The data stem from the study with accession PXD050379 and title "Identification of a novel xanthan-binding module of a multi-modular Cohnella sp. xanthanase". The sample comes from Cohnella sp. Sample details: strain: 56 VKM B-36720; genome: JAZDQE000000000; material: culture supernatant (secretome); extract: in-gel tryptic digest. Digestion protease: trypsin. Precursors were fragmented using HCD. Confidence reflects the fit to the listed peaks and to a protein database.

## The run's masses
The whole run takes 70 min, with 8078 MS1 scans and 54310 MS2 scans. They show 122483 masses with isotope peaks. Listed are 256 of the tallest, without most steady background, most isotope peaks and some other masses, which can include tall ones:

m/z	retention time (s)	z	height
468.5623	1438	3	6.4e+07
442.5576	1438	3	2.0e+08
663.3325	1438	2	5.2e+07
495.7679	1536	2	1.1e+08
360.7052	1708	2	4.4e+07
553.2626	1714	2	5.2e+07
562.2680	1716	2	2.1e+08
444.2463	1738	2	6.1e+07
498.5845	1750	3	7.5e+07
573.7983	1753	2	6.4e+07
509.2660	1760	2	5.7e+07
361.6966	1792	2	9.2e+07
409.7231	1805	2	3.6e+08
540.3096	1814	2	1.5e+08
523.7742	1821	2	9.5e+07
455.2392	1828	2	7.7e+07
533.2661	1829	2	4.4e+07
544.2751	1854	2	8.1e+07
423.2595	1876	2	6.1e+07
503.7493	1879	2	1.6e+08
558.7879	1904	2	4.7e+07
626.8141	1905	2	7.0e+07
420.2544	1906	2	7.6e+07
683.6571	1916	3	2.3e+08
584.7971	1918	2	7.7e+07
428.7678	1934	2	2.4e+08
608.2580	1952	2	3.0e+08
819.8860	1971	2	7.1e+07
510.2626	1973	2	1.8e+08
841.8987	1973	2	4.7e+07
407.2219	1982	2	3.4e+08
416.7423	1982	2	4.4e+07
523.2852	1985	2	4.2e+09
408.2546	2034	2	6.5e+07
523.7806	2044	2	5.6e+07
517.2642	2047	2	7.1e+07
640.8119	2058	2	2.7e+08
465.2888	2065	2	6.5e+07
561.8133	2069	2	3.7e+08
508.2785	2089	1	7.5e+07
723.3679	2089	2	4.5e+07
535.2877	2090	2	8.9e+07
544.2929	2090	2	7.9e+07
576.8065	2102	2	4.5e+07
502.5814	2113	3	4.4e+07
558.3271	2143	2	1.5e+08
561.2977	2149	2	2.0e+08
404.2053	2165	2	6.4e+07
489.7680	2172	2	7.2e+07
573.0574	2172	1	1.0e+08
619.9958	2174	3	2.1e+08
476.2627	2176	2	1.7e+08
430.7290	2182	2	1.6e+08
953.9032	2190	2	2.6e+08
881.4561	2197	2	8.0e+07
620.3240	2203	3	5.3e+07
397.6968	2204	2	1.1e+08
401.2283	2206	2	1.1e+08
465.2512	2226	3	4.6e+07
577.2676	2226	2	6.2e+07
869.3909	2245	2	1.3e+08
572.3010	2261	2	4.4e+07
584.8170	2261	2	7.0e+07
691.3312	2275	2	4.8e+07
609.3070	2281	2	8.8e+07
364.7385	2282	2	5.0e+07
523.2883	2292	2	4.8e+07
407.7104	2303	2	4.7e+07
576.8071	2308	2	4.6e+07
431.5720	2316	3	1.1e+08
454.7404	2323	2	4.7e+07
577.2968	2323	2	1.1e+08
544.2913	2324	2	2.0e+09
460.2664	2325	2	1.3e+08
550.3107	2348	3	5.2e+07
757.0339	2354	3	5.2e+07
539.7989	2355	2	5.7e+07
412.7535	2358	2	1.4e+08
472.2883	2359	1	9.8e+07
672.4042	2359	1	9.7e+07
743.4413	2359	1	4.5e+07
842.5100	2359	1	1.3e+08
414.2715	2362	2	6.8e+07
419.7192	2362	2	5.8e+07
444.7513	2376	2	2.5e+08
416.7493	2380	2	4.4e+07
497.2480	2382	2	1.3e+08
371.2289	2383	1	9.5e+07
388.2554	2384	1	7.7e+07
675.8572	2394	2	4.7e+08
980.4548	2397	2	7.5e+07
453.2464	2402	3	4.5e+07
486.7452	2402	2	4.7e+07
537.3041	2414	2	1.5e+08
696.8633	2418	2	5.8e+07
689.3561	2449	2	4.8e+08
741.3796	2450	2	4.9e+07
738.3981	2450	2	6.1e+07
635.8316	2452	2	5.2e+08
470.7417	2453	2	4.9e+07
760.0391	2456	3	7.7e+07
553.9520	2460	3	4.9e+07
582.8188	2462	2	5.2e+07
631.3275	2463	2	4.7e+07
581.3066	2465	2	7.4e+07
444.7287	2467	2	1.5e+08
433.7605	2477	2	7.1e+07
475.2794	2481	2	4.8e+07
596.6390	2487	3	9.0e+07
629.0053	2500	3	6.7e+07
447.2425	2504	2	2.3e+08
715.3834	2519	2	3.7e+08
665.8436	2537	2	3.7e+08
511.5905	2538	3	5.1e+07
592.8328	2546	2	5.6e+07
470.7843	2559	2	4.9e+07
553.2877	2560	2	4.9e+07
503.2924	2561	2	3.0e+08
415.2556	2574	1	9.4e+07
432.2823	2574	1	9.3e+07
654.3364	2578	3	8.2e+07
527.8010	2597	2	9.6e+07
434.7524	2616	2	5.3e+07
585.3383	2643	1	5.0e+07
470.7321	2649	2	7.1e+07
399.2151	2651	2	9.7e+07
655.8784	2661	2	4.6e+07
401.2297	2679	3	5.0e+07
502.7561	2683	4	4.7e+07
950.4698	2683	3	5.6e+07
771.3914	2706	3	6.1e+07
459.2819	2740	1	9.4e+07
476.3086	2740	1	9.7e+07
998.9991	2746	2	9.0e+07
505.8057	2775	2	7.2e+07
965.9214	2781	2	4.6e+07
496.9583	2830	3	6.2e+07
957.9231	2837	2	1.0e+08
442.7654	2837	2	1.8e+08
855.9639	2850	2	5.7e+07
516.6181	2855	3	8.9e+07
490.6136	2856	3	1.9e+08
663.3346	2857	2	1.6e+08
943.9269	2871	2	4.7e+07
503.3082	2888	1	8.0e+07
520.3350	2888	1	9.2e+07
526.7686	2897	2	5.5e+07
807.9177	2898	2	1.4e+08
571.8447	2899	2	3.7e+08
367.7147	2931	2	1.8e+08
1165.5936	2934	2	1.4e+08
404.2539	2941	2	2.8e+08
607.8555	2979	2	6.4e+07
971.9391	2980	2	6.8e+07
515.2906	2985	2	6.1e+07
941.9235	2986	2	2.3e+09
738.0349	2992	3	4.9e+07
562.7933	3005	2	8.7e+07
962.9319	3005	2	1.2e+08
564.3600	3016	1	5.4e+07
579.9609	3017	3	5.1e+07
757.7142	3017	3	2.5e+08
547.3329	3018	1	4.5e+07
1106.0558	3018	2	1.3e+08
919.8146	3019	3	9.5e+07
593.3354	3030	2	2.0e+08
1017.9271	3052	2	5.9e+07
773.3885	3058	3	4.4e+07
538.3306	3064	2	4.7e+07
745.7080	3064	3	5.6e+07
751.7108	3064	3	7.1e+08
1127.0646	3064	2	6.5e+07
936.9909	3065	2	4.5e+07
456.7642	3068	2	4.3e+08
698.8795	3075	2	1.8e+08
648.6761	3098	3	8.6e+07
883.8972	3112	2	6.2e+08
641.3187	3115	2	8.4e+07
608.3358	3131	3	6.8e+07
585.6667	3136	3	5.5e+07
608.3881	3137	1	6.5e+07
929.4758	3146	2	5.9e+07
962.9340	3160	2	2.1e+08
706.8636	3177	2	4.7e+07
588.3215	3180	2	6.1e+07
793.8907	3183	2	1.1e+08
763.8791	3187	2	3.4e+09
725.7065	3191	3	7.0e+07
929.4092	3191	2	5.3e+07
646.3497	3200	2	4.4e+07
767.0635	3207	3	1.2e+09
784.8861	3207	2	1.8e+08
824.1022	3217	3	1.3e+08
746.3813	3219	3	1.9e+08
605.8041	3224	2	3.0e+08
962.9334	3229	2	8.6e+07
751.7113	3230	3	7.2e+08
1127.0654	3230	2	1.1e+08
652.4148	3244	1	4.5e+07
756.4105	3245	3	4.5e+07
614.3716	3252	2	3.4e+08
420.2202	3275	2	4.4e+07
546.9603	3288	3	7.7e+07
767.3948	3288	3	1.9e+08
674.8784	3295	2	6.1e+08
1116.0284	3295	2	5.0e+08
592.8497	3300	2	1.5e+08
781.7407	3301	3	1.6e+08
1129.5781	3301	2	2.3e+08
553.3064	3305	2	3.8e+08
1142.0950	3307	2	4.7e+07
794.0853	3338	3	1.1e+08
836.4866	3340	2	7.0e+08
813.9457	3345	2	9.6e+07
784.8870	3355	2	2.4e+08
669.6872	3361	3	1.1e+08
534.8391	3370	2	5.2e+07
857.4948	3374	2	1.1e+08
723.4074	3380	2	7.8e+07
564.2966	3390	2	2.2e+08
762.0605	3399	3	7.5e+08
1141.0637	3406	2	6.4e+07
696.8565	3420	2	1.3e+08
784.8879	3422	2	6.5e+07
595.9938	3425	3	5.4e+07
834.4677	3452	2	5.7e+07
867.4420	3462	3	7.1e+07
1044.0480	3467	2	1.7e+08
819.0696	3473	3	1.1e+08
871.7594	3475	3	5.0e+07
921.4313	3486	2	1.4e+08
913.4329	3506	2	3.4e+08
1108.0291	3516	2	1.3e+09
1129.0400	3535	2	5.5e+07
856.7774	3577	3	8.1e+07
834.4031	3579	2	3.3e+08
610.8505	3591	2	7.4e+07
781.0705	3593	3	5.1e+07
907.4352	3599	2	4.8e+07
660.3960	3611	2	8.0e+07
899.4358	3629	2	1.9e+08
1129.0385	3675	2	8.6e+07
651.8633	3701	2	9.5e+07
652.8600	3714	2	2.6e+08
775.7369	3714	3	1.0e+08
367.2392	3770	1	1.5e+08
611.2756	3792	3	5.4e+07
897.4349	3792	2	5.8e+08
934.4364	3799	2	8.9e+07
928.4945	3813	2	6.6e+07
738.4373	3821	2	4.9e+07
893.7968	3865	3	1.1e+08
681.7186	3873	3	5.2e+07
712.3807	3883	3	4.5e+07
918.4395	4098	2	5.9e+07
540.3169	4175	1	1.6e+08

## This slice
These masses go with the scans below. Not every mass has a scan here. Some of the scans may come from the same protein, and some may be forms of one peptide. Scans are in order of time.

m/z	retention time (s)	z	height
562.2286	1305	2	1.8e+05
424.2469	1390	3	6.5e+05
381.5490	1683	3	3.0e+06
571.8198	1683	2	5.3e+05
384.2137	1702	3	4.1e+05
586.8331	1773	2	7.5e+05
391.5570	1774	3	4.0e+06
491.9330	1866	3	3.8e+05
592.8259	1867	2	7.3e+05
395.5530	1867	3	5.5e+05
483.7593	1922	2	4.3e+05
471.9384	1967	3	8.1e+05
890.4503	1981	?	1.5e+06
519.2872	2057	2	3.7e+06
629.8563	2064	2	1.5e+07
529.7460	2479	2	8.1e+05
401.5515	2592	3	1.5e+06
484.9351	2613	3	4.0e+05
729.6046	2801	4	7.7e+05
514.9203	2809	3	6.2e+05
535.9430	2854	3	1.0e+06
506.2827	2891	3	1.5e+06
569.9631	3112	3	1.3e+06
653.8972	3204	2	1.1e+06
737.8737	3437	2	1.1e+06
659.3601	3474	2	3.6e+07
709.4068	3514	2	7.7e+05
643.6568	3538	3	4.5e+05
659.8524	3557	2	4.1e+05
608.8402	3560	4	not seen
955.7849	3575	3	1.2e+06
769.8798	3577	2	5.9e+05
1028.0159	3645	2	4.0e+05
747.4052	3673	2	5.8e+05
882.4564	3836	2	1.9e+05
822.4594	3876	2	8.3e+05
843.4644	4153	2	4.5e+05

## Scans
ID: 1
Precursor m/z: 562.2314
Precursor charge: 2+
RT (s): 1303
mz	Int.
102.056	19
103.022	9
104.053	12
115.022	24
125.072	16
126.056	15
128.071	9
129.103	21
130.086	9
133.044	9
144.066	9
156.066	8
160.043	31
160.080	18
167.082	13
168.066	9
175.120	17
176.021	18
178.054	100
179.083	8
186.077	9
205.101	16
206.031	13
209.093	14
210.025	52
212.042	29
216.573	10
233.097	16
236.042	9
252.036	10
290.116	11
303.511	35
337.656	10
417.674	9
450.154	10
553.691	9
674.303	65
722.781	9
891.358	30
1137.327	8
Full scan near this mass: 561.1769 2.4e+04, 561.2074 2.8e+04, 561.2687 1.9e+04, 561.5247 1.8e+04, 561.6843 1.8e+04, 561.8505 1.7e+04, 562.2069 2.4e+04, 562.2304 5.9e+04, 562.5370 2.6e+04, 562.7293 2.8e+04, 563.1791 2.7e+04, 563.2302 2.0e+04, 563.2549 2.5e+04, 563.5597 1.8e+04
Matches:
1. MTGC(cam)PNGC(cam)AR | 90%
Explained peaks: 674.30 y6; 891.36 y8; 175.12 y1; 205.10 a2; 233.10 b2; 104.05 immonium M; 290.12 b3; 337.66 y6²⁺; 450.15 b4; 417.67 y7²⁺; 133.04 immonium C(cam)

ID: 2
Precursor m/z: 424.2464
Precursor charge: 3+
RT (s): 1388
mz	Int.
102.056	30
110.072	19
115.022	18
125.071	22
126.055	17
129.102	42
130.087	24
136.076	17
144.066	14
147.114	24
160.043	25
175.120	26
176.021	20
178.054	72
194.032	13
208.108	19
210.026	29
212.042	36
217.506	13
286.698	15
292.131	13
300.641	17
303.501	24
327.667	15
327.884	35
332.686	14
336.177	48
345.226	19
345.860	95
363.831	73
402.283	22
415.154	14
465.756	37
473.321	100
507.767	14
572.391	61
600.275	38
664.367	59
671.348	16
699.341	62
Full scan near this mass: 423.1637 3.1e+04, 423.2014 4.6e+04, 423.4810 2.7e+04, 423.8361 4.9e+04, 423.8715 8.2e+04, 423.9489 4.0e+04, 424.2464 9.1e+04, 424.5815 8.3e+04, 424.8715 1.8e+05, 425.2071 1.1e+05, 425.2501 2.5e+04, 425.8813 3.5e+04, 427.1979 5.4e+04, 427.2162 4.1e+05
Matches:
1. ADREQVVAVRK | 85%
Explained peaks: 473.32 y4; 699.34 b6; 572.39 y5; 129.10 y1-H2O; 600.28 b5; 102.06 immonium E; 147.11 y1; 130.09 y1-NH3; 402.28 y3; 300.64 b5²⁺; 671.35 a6; 286.70 y5²⁺; 292.13 b5-NH3²⁺

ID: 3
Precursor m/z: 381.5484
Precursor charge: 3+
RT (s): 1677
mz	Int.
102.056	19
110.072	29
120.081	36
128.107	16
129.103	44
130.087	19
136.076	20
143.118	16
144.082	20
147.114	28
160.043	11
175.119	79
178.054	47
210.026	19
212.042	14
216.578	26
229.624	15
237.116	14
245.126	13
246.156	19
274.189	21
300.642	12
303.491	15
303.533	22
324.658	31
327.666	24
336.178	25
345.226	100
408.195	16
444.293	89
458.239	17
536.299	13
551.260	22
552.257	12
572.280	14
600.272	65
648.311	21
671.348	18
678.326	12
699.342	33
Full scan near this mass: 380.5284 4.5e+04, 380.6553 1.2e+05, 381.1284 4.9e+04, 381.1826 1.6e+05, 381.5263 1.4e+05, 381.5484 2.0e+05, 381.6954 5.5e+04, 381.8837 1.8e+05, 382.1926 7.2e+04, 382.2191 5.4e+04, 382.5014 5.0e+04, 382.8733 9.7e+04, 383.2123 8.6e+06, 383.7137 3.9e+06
Against scan 2, this peptide measures about 128.09 Da lighter. The peaks in common include scan 2's b5, b5²⁺ and b6. Moved by the same mass: scan 2's y3 to 274.19 (y2 here), y4 to 345.23 (y3 here), y5 to 444.29 (y4 here).
Matches:
1. ADREQVVAVR | 99%
Explained peaks: 345.23 y3; 444.29 y4; 175.12 y1; 600.27 b5; 699.34 b6; 274.19 y2; 102.06 immonium E; 671.35 a6; 572.28 a5; 536.30 y9²⁺; 300.64 b5²⁺

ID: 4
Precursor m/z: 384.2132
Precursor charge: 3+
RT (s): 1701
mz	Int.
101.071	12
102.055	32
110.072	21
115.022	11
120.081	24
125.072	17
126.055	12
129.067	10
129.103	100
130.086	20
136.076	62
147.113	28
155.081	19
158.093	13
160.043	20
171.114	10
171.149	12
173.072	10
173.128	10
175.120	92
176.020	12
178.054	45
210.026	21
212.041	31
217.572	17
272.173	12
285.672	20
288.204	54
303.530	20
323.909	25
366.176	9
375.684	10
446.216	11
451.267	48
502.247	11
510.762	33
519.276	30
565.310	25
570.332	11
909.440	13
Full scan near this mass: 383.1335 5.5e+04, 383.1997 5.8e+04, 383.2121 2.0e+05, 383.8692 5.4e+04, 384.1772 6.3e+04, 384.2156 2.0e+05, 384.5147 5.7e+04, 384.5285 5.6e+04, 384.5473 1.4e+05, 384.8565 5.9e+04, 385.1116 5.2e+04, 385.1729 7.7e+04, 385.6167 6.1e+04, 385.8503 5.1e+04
Matches:
1. IKQESNYLR | 98%
Explained peaks: 175.12 y1; 136.08 immonium Y; 288.20 y2; 451.27 y3; 510.76 y8-NH3²⁺; 102.06 immonium E; 519.28 y8²⁺; 565.31 y4; 909.44 y7; 158.09 y1-NH3; 101.07 immonium Q; 446.22 y7-H2O²⁺

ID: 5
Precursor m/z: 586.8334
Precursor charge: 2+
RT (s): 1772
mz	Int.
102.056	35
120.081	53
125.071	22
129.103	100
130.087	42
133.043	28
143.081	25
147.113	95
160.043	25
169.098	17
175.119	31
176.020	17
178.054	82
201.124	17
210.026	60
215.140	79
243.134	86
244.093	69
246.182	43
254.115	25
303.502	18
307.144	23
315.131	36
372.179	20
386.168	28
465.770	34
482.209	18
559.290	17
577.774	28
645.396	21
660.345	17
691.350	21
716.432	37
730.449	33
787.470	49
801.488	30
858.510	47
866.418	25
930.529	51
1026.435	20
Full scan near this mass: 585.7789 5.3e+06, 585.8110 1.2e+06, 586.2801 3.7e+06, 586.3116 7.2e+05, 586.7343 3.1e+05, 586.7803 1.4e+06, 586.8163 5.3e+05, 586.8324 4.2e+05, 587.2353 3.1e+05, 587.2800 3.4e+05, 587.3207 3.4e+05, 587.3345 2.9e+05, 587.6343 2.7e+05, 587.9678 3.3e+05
Matches:
1. LEEAGAKVEVK | 99%
Explained peaks: 129.10 y1-H2O; 147.11 y1; 243.13 b2; 215.14 a2; 930.53 y9; 246.18 y2; 130.09 y1-NH3; 102.06 immonium E; 465.77 y9²⁺; 730.45 y7; 801.49 y8; 372.18 b3

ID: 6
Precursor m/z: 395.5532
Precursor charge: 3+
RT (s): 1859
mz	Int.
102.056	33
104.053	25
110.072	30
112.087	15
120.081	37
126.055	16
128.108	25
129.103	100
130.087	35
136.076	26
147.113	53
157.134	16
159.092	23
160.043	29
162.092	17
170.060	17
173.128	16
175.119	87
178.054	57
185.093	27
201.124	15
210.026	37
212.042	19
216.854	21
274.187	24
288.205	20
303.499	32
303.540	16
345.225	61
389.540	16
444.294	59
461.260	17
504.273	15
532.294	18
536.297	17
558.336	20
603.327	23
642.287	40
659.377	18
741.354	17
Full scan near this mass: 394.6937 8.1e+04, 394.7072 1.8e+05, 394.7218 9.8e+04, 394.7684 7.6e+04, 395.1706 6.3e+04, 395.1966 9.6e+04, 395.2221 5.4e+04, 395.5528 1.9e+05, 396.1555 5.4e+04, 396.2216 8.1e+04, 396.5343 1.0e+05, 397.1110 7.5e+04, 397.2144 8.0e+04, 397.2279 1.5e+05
Against scan 3, the neutral mass is about 42.01 Da heavier. Shared peaks include that scan's y1, y2, y3, y4 and y9²⁺. Shifted by that mass: that scan's b5 to 642.29, b6 to 741.35.
Matches:
1. (ac)-ADREQVVAVR | 99%
Explained peaks: 175.12 y1; 345.23 y3; 444.29 y4; 642.29 b5; 102.06 immonium E; 274.19 y2; 536.30 y9²⁺; 741.35 b6; 112.09 immonium R-NH3

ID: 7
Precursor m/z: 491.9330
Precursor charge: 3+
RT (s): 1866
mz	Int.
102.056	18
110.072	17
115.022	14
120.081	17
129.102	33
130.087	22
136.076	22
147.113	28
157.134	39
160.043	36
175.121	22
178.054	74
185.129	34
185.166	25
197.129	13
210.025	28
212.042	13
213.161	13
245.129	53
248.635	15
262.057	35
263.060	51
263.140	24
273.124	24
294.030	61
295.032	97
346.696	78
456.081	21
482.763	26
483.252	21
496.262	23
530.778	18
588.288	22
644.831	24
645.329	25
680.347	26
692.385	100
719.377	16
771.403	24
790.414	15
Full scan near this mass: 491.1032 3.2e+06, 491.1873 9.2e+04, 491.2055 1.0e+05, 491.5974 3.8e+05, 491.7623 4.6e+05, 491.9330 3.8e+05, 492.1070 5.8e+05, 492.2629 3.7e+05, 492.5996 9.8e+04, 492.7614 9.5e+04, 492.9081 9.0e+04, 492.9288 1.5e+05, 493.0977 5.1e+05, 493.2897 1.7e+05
Matches:
1. TTAVKDQLIENNK | 60%
Explained peaks: 129.10 y1-H2O; 147.11 y1; 130.09 y1-NH3; 102.06 immonium E

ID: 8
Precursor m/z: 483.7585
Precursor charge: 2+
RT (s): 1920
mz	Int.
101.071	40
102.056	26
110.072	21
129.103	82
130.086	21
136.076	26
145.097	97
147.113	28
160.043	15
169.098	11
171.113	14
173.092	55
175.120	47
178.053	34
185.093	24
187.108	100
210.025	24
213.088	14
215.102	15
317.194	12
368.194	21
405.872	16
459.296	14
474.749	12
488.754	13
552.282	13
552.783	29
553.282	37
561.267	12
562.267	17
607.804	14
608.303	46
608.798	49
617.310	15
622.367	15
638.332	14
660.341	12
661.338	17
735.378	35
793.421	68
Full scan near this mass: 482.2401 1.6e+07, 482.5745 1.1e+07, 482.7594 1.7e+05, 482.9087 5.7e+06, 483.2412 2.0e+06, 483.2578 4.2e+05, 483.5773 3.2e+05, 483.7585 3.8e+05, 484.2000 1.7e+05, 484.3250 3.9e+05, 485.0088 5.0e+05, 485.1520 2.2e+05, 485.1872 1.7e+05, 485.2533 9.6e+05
Matches:
1. TAGNYAAGLK selected as M+1 | 85%
Explained peaks: 145.10 a2; 129.10 y1-H2O; 793.42 y8; 173.09 b2; 147.11 y1; 136.08 immonium Y; 130.09 y1-NH3; 459.30 y5; 474.75 precursor-NH3²⁺

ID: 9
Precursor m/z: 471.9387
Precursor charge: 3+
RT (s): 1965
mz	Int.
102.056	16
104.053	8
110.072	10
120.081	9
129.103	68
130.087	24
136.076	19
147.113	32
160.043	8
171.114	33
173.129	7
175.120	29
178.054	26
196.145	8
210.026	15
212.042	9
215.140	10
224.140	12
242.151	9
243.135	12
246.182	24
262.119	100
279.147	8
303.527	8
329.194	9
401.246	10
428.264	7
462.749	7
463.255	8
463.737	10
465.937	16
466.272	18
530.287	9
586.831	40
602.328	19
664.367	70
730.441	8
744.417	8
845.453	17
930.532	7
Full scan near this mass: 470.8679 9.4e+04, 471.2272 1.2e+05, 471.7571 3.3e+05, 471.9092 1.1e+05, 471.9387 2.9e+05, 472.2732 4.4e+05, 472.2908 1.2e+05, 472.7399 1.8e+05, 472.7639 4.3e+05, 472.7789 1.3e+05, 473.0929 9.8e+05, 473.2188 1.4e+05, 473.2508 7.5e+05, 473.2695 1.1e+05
Relative to scan 5, the neutral mass is about 241.14 Da heavier. Recurring here: scan 5's y1, y2, y7 and y9.
Matches:
1. (ac)-AKLEEAGAKVEVK | 85%
Explained peaks: 129.10 y1-H2O; 586.83 y11²⁺; 147.11 y1; 130.09 y1-NH3; 246.18 y2; 466.27 b4-H2O; 465.94 precursor-H2O³⁺; 102.06 immonium E; 224.14 b2-H2O; 401.25 y8²⁺; 530.29 y10²⁺; 242.15 b2; 730.44 y7; 930.53 y9

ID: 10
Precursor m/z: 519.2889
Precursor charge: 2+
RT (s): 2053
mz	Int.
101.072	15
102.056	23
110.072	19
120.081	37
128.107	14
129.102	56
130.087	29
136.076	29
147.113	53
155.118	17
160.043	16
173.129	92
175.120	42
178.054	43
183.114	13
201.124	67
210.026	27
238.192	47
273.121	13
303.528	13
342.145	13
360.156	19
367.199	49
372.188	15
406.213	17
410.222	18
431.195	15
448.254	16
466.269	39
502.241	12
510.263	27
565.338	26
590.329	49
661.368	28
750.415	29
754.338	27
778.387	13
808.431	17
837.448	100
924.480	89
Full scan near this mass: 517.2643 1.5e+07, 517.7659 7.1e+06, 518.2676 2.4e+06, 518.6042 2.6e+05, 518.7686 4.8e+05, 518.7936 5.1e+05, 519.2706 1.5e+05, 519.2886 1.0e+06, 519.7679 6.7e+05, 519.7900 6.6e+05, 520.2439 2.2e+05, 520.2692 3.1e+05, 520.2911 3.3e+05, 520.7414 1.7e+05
Matches:
1. LSSGQVVGYK | 99%
Explained peaks: 837.45 y8; 173.13 a2; 924.48 y9; 201.12 b2; 129.10 y1-H2O; 147.11 y1; 367.20 y3; 466.27 y4; 130.09 y1-NH3; 136.08 immonium Y; 750.42 y7; 565.34 y5; 410.22 y8-H2O²⁺; 448.25 y4-H2O; 372.19 int(SGQV); 101.07 immonium Q; 273.12 int(SGQ); 183.11 b2-H2O

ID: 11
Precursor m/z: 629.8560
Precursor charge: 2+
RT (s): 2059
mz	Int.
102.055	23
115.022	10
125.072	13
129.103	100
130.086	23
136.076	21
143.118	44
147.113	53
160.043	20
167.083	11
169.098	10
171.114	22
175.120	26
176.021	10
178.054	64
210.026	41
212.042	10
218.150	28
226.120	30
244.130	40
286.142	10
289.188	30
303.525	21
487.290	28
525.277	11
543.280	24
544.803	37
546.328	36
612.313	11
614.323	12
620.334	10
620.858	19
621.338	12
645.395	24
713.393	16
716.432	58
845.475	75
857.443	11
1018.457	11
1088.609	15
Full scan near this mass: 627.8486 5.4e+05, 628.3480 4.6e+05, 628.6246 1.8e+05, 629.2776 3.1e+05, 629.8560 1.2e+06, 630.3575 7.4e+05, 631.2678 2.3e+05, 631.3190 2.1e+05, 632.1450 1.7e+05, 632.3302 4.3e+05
Matches: no reliable match

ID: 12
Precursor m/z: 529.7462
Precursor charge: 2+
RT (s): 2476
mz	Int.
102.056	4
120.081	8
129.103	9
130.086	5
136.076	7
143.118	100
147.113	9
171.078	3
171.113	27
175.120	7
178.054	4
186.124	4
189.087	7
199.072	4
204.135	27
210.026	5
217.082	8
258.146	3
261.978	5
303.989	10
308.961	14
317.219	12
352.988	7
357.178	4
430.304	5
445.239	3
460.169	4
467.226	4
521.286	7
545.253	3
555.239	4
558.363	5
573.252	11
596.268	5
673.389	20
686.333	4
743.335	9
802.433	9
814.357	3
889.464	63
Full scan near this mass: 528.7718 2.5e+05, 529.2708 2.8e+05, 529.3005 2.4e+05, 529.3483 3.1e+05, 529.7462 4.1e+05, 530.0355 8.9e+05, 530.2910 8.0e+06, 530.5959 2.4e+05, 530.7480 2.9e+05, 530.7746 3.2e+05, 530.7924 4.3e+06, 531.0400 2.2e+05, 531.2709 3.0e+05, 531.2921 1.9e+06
Matches:
1. ESVFEYER | 90%
Explained peaks: 743.34 y5; 217.08 b2; 120.08 immonium F; 189.09 a2; 175.12 y1; 136.08 immonium Y; 596.27 y4; 467.23 y3; 102.06 a1; 199.07 b2-H2O

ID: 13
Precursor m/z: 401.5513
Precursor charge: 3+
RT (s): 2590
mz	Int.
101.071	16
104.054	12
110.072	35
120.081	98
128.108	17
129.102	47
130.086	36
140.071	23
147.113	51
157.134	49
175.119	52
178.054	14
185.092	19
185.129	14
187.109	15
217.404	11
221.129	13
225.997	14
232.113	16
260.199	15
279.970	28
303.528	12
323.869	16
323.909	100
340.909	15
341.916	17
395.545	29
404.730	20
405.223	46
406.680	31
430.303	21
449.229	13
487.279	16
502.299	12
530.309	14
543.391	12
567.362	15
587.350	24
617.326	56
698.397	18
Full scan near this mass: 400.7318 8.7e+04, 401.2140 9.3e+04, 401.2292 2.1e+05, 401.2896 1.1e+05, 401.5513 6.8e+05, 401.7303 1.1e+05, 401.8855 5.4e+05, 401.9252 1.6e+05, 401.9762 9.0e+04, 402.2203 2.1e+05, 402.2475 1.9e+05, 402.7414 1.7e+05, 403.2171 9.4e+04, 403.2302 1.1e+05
Matches:
1. QTFQMHGILK | 99%
Explained peaks: 120.08 immonium F; 147.11 y1; 129.10 y1-H2O; 405.22 y7-NH3²⁺; 130.09 y1-NH3; 110.07 immonium H; 406.68 b7-H2O²⁺; 395.55 precursor-H2O³⁺; 430.30 y4; 698.40 y6; 101.07 a1; 567.36 y5; 260.20 y2; 104.05 immonium M

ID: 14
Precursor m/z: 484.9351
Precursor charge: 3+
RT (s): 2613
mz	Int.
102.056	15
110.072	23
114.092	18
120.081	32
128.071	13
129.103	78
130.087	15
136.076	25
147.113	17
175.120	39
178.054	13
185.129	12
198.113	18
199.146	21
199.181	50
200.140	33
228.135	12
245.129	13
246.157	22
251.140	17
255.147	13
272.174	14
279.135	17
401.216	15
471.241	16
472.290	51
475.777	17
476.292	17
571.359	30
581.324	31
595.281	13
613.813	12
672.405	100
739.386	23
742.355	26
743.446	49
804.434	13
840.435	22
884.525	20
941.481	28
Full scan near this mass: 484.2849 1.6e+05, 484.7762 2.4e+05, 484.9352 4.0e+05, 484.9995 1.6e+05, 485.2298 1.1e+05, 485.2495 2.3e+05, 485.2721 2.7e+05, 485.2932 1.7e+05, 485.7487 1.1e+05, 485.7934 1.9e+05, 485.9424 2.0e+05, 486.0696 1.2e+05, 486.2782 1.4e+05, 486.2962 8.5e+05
Matches:
1. IIDGITTGLEQHR | 99%
Explained peaks: 199.18 a2; 175.12 y1; 941.48 y8; 110.07 immonium H; 739.39 y6; 840.44 y7; 471.24 y8²⁺; 102.06 immonium E; 613.81 y11²⁺

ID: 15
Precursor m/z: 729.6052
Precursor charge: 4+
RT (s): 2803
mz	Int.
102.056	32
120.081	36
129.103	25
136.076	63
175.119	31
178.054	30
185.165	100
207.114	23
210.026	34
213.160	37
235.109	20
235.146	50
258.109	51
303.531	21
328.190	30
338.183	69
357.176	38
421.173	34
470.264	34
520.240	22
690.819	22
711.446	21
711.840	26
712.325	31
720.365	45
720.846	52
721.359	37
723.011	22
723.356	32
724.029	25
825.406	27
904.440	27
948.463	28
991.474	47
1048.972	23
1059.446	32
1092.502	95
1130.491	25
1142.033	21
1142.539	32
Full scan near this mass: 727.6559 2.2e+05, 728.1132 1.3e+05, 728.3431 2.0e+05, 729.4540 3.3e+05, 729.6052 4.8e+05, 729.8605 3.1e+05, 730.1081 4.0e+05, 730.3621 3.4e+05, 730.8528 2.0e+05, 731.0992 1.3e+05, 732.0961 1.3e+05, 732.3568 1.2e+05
Matches:
1. IIDAAFVSDSSGTGIVHIAPAHGEDDYR selected as M+2 | 90%
Explained peaks: 1092.50 y21²⁺; 338.18 y2; 136.08 immonium Y; 258.11 int(DAA); 991.47 y19²⁺; 120.08 immonium F; 1059.45 y9; 1142.54 y22²⁺ M+1; 102.06 immonium E; 175.12 y1; 825.41 y15²⁺; 904.44 y17²⁺; 1130.49 y10; 690.82 y12²⁺; 1142.03 y22²⁺

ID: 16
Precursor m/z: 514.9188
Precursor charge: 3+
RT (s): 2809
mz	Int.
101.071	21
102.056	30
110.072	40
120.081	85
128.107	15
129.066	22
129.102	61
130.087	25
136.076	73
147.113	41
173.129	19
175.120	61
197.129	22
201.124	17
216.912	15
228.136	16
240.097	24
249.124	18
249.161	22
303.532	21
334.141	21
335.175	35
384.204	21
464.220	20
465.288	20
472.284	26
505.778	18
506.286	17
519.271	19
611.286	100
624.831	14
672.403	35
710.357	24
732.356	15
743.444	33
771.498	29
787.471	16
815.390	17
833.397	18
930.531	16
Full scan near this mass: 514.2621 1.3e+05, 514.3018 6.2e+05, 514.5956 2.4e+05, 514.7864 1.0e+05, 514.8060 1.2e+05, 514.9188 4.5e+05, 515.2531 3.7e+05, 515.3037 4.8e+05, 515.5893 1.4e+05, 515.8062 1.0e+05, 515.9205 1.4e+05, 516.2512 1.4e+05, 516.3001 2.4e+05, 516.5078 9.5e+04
Matches:
1. VFHYGQTVFEGMK | 99%
Explained peaks: 611.29 y5; 120.08 immonium F; 136.08 immonium Y; 129.10 y1-H2O; 147.11 y1; 110.07 immonium H; 335.18 y3; 102.06 immonium E; 130.09 y1-NH3; 710.36 y6; 384.20 b3; 334.14 int(FEG); 101.07 immonium Q; 464.22 y4; 173.13 int(TV-CO); 833.40 b7; 201.12 int(TV); 815.39 b7-H2O; 732.36 b6

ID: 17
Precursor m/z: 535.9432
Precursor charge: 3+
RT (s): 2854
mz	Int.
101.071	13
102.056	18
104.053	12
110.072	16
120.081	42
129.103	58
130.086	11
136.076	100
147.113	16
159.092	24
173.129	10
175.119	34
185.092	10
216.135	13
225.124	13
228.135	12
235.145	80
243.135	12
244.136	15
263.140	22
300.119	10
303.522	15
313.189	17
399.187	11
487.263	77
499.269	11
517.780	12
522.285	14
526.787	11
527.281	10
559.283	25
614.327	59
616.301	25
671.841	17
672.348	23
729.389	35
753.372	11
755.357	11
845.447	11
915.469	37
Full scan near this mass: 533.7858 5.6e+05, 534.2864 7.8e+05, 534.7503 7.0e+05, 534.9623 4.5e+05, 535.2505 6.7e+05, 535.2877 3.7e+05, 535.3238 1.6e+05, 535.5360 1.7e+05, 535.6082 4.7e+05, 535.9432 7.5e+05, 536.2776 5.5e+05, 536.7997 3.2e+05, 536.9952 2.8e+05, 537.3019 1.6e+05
Matches: unknown

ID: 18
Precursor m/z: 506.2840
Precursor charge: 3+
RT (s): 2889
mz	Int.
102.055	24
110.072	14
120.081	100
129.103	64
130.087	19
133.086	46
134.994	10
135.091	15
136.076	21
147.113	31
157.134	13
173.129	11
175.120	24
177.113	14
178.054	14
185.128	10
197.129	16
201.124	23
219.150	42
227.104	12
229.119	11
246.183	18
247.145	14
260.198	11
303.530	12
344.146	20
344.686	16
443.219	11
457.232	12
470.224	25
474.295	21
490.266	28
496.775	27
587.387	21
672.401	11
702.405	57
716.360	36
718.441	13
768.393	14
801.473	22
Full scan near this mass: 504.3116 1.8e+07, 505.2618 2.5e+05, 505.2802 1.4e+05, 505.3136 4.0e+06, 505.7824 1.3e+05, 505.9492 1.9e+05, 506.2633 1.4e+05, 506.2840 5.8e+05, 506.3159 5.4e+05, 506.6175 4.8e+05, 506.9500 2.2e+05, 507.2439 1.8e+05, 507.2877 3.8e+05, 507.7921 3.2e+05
Matches:
1. FVKDPEVDIDIVK | 99%
Explained peaks: 120.08 immonium F; 129.10 y1-H2O; 702.41 y6; 219.15 a2; 716.36 b6; 147.11 y1; 490.27 b4; 470.22 int(KDPE); 102.06 immonium E; 201.12 int(EV-CO); 801.47 y7; 587.39 y5; 474.30 y4; 344.15 int(EVD); 130.09 y1-NH3; 246.18 y2; 247.15 b2; 227.10 int(PE); 457.23 int(EVDI); 229.12 int(EV)

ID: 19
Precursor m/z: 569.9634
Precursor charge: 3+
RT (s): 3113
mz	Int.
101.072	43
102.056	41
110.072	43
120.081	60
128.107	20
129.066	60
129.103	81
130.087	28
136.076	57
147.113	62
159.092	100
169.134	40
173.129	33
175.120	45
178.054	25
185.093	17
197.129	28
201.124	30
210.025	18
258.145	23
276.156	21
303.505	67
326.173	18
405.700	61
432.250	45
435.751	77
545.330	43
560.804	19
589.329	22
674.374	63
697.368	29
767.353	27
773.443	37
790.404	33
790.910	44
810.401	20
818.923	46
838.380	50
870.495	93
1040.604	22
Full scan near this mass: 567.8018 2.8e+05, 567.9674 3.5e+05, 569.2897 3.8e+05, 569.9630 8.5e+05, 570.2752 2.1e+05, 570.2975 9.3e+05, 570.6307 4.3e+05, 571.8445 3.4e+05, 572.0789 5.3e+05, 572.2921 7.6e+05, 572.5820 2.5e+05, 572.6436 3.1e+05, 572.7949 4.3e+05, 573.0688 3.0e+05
Matches:
1. AGWDTHGLPVELGVEK | 99%
Explained peaks: 159.09 immonium W; 870.50 y8; 129.10 y1-H2O; 435.75 y8²⁺; 674.37 y6; 147.11 y1; 129.07 b2; 838.38 b8; 818.92 y15²⁺; 432.25 y4; 790.91 y14²⁺ M+1; 101.07 a2; 545.33 y5; 110.07 immonium H; 102.06 immonium E; 169.13 int(PV-CO); 773.44 y7; 790.40 y14²⁺; 697.37 y13²⁺; 197.13 int(PV); 130.09 y1-NH3; 258.15 y2-H2O; 1040.60 y10; 589.33 y11²⁺; 276.16 y2; 326.17 int(PVE)

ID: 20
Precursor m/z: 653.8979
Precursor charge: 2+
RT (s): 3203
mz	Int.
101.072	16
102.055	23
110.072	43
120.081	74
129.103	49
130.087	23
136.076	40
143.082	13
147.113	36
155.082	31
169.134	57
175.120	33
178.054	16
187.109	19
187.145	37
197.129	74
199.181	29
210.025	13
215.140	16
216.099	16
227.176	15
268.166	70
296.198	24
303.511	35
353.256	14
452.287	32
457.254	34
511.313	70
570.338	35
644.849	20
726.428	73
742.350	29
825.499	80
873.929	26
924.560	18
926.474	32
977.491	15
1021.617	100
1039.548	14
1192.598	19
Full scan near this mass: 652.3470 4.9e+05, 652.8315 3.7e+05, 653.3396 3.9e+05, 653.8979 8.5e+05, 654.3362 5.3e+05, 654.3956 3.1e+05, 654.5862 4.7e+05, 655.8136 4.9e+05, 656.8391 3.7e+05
Matches:
1. VSVPVVGVIGPGAR | 99%
Explained peaks: 1021.62 y11; 825.50 y9; 726.43 y8; 511.31 y11²⁺; 268.17 b3-H2O; 570.34 y6; 457.25 y5; 175.12 y1; 452.29 int(PVVGV); 296.20 int(VPV); 187.11 b2; 924.56 y10

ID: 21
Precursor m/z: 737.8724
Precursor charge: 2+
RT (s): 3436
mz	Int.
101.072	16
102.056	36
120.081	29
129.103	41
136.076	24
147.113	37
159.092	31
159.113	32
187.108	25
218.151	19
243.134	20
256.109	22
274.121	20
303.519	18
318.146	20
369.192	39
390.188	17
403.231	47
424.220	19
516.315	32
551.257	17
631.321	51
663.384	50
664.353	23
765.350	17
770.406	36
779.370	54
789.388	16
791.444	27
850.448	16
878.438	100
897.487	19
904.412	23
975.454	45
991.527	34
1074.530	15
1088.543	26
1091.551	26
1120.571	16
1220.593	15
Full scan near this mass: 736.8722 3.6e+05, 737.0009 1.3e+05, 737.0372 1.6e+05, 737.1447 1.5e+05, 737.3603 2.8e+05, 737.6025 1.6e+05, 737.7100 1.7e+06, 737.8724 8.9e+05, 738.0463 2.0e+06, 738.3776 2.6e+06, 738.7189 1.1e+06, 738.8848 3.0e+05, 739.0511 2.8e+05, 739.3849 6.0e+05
Matches:
1. WSLLADSAPWNSK | 99%
Explained peaks: 631.32 y5; 975.45 y9; 129.10 y1-H2O; 369.19 b3-H2O; 147.11 y1; 159.09 immonium W; 1088.54 y10; 904.41 y8; 256.11 b2-H2O; 274.12 b2; 789.39 y7
Looks chimeric with: LGEHNIDVLEGNEQFINAAK/3 at m/z 737.71, with 218.15 y2; 403.23 y4; 516.32 y5; 551.26 b5; 663.38 y6; 779.37 b7; 791.44 y7; 878.44 b8; 991.53 b9; 1091.55 y10; 1120.57 b10; 1220.59 y11

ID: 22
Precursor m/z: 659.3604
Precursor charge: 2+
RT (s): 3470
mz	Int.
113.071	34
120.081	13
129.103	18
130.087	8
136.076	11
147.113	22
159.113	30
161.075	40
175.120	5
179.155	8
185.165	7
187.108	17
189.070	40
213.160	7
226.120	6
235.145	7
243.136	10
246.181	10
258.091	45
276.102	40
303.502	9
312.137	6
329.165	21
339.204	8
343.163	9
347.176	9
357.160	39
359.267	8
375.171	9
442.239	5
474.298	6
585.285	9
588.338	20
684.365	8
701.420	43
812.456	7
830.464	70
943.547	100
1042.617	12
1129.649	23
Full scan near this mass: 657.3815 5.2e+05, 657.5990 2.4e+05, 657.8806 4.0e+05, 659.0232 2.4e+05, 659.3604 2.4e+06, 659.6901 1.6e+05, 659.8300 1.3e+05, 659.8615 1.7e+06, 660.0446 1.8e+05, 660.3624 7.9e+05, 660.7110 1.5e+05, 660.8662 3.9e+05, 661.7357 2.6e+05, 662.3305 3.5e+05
Matches:
1. GMSVLELNDLVK | 99%
Explained peaks: 943.55 y8; 830.46 y7; 258.09 b3-H2O; 701.42 y6; 276.10 b3; 161.08 a2; 189.07 b2; 357.16 b4-H2O; 159.11 int(SV-CO); 1129.65 y10; 147.11 y1; 588.34 y5; 129.10 y1-H2O; 187.11 int(SV); 1042.62 y9; 243.14 int(LE); 246.18 y2; 347.18 a4; 375.17 b4; 343.16 int(LND); 130.09 y1-NH3; 359.27 y3; 185.17 int(VL-CO); 812.46 y7-H2O; 213.16 int(VL); 474.30 y4

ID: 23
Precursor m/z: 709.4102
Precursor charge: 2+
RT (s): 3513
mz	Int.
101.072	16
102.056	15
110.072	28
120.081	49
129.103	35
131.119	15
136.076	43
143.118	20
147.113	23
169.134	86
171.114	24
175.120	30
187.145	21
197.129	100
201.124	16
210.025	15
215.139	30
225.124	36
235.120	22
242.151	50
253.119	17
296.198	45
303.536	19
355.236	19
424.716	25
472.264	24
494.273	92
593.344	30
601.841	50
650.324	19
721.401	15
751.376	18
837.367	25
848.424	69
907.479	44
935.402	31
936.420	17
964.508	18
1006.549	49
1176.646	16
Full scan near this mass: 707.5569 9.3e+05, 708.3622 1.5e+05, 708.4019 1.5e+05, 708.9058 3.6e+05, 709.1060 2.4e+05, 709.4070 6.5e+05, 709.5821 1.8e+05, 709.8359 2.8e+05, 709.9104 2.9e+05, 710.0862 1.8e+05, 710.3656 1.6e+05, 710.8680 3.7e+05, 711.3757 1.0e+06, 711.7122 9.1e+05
Matches:
1. LTPVVWQVPHIGA selected as M+1 | 99%
Explained peaks: 197.13 b2-H2O; 494.27 y5; 601.84 y11²⁺; 242.15 y3-H2O; 1006.55 y9; 296.20 int(PVV); 907.48 y8; 215.14 b2; 593.34 y6; 110.07 immonium H; 187.15 a2; 101.07 immonium Q; 721.40 y7

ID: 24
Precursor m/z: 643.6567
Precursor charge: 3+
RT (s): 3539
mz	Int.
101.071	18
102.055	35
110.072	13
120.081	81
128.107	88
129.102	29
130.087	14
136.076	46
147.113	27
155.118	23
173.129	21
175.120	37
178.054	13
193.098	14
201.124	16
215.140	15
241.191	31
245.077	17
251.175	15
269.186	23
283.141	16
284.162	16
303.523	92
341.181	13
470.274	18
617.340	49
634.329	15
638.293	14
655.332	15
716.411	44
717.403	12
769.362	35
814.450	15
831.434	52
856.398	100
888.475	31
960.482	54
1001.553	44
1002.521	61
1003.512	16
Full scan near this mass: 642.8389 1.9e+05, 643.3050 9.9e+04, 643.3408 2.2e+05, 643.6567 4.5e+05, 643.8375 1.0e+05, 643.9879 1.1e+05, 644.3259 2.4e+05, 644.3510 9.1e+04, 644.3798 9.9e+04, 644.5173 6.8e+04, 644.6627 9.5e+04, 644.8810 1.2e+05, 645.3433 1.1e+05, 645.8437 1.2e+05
Matches:
1. RIEAFVDELSNW(diox)YVR | 85%
Explained peaks: 856.40 y6; 120.08 immonium F; 960.48 b8; 831.43 b7; 617.34 b5; 136.08 immonium Y; 716.41 b6; 175.12 y1; 102.06 immonium E; 769.36 y5; 173.13 int(LS-CO); 470.27 b4; 245.08 int(DE); 201.12 int(LS); 638.29 y4-NH3

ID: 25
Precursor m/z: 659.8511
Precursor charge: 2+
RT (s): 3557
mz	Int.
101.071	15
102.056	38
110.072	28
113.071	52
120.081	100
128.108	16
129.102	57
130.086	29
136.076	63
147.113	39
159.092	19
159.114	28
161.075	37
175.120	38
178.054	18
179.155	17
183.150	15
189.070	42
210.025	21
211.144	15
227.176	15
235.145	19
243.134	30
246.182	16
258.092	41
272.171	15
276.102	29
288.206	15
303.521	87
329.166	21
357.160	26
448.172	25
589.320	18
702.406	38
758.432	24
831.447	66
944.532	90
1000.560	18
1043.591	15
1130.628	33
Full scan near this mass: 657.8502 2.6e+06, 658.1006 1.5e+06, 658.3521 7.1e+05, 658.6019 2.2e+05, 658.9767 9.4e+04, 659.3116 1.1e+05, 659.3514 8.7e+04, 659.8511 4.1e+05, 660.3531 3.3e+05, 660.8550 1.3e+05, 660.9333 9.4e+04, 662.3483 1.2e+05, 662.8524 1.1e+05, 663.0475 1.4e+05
Relative to scan 22, this peptide measures about 0.98 Da heavier. Recurring here: scan 22's b2, b3, y1 and y2. Shifted by that mass: scan 22's y5 to 589.32, y6 to 702.41, y7 to 831.45, y8 to 944.53, y9 to 1043.59.
Matches:
1. GMSVLELN(deam)DLVK | 95%
Explained peaks: 944.53 y8; 831.45 y7; 129.10 y1-H2O; 189.07 b2; 258.09 b3-H2O; 147.11 y1; 102.06 immonium E; 702.41 y6; 161.08 a2; 1130.63 y10; 130.09 y1-NH3; 276.10 b3; 357.16 b4-H2O; 589.32 y5; 246.18 y2; 1043.59 y9

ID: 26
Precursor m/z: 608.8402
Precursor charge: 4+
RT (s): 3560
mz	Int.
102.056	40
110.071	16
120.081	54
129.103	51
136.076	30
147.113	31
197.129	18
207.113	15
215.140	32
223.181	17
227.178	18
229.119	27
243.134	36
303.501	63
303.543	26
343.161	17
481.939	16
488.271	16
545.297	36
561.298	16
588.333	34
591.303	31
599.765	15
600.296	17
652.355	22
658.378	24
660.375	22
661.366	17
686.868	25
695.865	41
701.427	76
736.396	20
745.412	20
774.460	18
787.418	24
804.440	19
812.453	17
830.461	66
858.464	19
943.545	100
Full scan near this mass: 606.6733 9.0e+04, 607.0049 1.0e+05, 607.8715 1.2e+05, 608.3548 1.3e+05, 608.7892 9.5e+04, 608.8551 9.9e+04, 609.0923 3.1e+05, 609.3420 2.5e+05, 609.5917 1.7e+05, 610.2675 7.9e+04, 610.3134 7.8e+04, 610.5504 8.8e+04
Matches: none found

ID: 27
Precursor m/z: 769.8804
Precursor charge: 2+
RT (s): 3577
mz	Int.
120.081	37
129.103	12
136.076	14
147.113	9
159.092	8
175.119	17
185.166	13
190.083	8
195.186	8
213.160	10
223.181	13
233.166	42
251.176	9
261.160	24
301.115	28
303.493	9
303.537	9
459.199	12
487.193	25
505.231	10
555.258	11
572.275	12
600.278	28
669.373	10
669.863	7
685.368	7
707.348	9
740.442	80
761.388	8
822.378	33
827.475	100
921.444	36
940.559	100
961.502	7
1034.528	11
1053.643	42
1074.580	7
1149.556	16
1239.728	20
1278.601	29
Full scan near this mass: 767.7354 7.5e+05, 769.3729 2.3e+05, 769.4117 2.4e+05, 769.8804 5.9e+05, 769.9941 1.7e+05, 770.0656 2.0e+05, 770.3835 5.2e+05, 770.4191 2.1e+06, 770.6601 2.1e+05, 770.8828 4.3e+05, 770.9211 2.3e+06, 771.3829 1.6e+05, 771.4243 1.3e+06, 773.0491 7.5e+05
Matches:
1. FLEDLVDW(diox)NISR | 85%
Explained peaks: 233.17 a2; 120.08 immonium F; 921.44 y7; 822.38 y6; 1278.60 y10; 261.16 b2; 175.12 y1; 1149.56 y9; 1034.53 y8; 505.23 b4; 707.35 y5; 159.09 immonium W

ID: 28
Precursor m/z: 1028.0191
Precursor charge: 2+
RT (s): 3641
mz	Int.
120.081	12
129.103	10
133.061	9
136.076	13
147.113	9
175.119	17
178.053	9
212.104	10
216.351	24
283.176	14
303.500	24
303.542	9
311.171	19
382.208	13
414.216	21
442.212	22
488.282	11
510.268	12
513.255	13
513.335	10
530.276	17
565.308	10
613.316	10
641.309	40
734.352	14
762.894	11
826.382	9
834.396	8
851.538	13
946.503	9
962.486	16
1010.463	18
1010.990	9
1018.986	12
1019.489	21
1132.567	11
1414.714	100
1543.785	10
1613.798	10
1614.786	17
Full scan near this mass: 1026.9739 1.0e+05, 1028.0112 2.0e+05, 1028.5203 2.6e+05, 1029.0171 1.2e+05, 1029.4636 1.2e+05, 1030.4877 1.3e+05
Matches:
1. MPGGVAQPGQWLVMDELAR | 99%
Explained peaks: 1414.71 y12; 641.31 b7; 442.21 b5; 1019.49 precursor-NH3²⁺; 414.22 a5; 311.17 int(PGGV); 175.12 y1; 530.28 int(WLVM); 962.49 y18²⁺; 734.35 y6; 382.21 int(PGGVA); 513.26 b6; 510.27 int(PGGVAQ); 488.28 y4; 762.89 y13-H2O²⁺; 1132.57 y9; 1613.80 y14; 212.10 int(PGG); 613.32 a7; 946.50 y8

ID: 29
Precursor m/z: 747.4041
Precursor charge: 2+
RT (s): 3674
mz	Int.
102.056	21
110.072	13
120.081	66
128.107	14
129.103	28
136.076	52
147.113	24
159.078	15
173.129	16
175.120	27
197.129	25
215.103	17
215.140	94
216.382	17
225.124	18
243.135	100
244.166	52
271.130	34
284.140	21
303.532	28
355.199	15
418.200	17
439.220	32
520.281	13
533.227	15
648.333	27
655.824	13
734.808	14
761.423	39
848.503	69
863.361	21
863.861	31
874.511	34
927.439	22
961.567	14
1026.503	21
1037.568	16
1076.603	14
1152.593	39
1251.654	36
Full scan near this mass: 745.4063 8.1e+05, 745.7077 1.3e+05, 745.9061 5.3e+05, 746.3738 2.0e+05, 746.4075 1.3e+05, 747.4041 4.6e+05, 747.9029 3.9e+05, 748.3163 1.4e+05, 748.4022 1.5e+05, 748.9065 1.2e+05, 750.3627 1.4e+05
Matches: not identified

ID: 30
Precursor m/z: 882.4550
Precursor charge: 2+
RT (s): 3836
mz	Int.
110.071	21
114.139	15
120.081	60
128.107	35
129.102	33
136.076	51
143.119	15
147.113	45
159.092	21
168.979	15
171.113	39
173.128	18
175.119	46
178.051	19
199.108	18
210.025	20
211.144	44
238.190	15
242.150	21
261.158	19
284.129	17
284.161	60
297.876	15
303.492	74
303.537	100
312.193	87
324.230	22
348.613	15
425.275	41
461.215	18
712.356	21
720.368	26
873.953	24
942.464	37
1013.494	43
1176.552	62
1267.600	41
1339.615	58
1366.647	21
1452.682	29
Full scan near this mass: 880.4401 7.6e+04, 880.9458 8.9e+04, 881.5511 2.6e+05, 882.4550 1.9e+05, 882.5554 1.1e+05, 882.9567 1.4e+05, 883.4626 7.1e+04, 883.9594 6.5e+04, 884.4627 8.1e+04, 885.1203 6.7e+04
Matches:
1. TPLLYYATESW(diox)FIK | 85%
Explained peaks: 312.19 b3; 1176.55 y9; 120.08 immonium F; 1339.62 y10; 136.08 immonium Y; 147.11 y1; 211.14 int(PL); 1013.49 y8; 425.28 b4; 171.11 a2; 942.46 y7; 129.10 y1-H2O; 1452.68 y11; 324.23 int(PLL); 159.09 immonium W; 712.36 y5; 261.16 int(FI); 199.11 b2

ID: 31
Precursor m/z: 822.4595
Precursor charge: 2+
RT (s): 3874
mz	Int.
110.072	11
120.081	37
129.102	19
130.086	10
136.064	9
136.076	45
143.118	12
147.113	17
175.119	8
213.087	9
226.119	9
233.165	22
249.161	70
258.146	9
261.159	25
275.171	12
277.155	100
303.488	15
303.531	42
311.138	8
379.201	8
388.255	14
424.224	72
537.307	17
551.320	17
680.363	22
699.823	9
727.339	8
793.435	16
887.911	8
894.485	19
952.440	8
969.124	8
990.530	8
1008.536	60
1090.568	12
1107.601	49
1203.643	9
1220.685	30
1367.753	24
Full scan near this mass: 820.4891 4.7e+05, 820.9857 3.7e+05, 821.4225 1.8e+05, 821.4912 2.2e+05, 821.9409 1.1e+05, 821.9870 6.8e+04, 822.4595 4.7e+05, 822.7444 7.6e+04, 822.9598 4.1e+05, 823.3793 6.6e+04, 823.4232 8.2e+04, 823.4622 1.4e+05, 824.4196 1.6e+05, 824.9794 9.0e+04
Matches:
1. LYFLVNTLEYLQK | 99%
Explained peaks: 277.16 b2; 424.22 b3; 249.16 a2; 1008.54 y8; 1107.60 y9; 136.08 immonium Y; 120.08 immonium F; 1220.69 y10; 261.16 int(FL); 1367.75 y11; 680.36 y5; 233.17 int(FL-CO); 894.49 y7; 129.10 y1-H2O; 551.32 y4; 147.11 y1; 537.31 b4; 793.44 y6; 388.26 y3; 275.17 y2; 1090.57 y9-NH3; 130.09 y1-NH3; 258.15 y2-NH3; 311.14 int(YF); 990.53 y8-H2O

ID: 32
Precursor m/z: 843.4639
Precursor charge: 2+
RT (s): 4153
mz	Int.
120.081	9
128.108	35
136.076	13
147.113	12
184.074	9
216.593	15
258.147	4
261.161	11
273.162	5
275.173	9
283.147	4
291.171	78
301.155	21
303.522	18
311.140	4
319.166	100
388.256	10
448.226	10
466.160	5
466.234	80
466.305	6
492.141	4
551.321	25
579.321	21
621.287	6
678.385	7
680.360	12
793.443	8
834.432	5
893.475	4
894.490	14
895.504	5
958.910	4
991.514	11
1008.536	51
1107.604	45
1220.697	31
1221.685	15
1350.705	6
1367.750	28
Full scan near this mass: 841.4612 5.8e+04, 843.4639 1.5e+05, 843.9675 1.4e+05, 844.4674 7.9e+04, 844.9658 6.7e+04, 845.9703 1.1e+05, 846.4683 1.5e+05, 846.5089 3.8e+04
Relative to scan 31, this peptide measures about 42.01 Da heavier. Recurring here: scan 31's y4, y5, y6, y7, y8, y9, y10 and y11. Shifted by that mass: that scan's b2 to 319.17, b3 to 466.23, b4 to 579.32.
Matches:
1. (ac)-LYFLVNTLEYLQK | 85%
Explained peaks: 319.17 b2; 466.23 b3; 291.17 a2; 1008.54 y8; 1107.60 y9; 128.11 a1; 1220.70 y10; 1367.75 y11; 551.32 y4; 579.32 b4; 301.16 b2-H2O; 894.49 y7; 136.08 immonium Y; 680.36 y5; 147.11 y1; 261.16 int(FL); 991.51 y8-NH3; 388.26 y3; 448.23 b3-H2O; 120.08 immonium F; 275.17 y2; 793.44 y6; 678.39 b5; 1350.71 y11-NH3; 311.14 int(YF); 893.48 b7; 258.15 y2-NH3; 283.15 int(YF-CO)

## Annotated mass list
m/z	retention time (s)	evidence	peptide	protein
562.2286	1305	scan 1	MTGC(cam)PNGC(cam)AR	cysI
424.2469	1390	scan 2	ADREQVVAVRK	DUF3892 domain-containing protein (A0ABT6TEY7)
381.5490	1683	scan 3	ADREQVVAVR	DUF3892 domain-containing protein (A0ABT6TEY7)
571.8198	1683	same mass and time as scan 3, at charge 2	ADREQVVAVR	DUF3892 domain-containing protein (A0ABT6TEY7)
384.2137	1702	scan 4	IKQESNYLR	cysI
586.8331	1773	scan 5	LEEAGAKVEVK	rplL
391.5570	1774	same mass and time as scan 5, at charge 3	LEEAGAKVEVK	rplL
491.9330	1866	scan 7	TTAVKDQLIENNK (uncertain)	a variant or close relative of ileS, if the peptide is right
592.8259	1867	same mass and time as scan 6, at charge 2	(ac)-ADREQVVAVR	DUF3892 domain-containing protein (A0ABT6TEY7)
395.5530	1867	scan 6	(ac)-ADREQVVAVR	DUF3892 domain-containing protein (A0ABT6TEY7)
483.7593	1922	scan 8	TAGNYAAGLK selected as M+1	Branched-chain-amino-acid aminotransferase (A0ABT6TT14)
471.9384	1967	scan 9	(ac)-AKLEEAGAKVEVK	rplL
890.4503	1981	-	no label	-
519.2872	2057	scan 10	LSSGQVVGYK	DUF3892 domain-containing protein (A0ABT6TEY7)
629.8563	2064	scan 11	no label	-
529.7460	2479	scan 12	ESVFEYER	ileS
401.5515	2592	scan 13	QTFQMHGILK	cysI
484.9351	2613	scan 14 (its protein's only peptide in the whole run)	IIDGITTGLEQHR	LacI family DNA-binding transcriptional regulator (A0ABT6TJE3) (rests on one peptide)
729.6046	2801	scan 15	IIDAAFVSDSSGTGIVHIAPAHGEDDYR selected as M+2	ileS
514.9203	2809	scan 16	VFHYGQTVFEGMK	Branched-chain-amino-acid aminotransferase (A0ABT6TT14)
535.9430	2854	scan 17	no label	-
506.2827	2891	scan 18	FVKDPEVDIDIVK	ileS
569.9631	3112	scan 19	AGWDTHGLPVELGVEK	ileS
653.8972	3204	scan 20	VSVPVVGVIGPGAR	racE
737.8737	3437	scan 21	WSLLADSAPWNSK	a variant or close relative of ileS
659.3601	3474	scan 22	GMSVLELNDLVK	rplL
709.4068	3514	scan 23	LTPVVWQVPHIGA selected as M+1	racE
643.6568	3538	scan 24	RIEAFVDELSNW(diox)YVR	ileS
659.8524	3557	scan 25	GMSVLELN(deam)DLVK	rplL
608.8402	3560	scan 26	no label	-
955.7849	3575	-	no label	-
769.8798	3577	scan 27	FLEDLVDW(diox)NISR	ileS
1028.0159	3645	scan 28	MPGGVAQPGQWLVMDELAR	cysI
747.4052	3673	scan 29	no label	-
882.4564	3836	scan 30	TPLLYYATESW(diox)FIK	ileS
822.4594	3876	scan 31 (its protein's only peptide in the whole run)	LYFLVNTLEYLQK	DegV family protein (A0ABT6TJH9) (rests on one peptide)
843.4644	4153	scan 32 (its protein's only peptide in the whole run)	(ac)-LYFLVNTLEYLQK	DegV family protein (A0ABT6TJH9) (rests on one peptide)

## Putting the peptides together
- Scans 1, 4, 13 and 28: 4 peptides of Sulfite reductase [NADPH] hemoprotein beta-component (cysI, A0ABT6THZ5, Cohnella hashimotonis). These scans cover residues 19-27, 84-102, 115-124 and 481-490 of its 574 residues.
- Scans 2, 3, 6 and 10: 3 peptides of DUF3892 domain-containing protein (KB449_10095, A0ABT6TEY7, Cohnella hashimotonis). These scans cover residues 2-12 and 23-32 of its 76 residues.
- Scans 5, 9, 22 and 25: 3 peptides of Large ribosomal subunit protein bL12 (rplL, A0ABT6T9W8, Cohnella hashimotonis). These scans cover residues 12-23 and 107-119 of its 119 residues.
- Scans 8 and 16: 2 peptides of Branched-chain-amino-acid aminotransferase (KB449_34035, A0ABT6TT14, Cohnella hashimotonis). These scans cover residues 71-83 and 206-215 of its 369 residues.
- Scans 12, 15, 18, 19, 21, 24, 27 and 30: 8 peptides of Isoleucine--tRNA ligase (ileS, A0ABT6TJS1, Cohnella hashimotonis) or of its close relatives. Scan 7 may belong here too.
- Scans 20 and 23: 2 peptides of Glutamate racemase (racE, A0ABT6TIW5, Cohnella hashimotonis). These scans cover residues 87-100 and 259-271 of its 271 residues.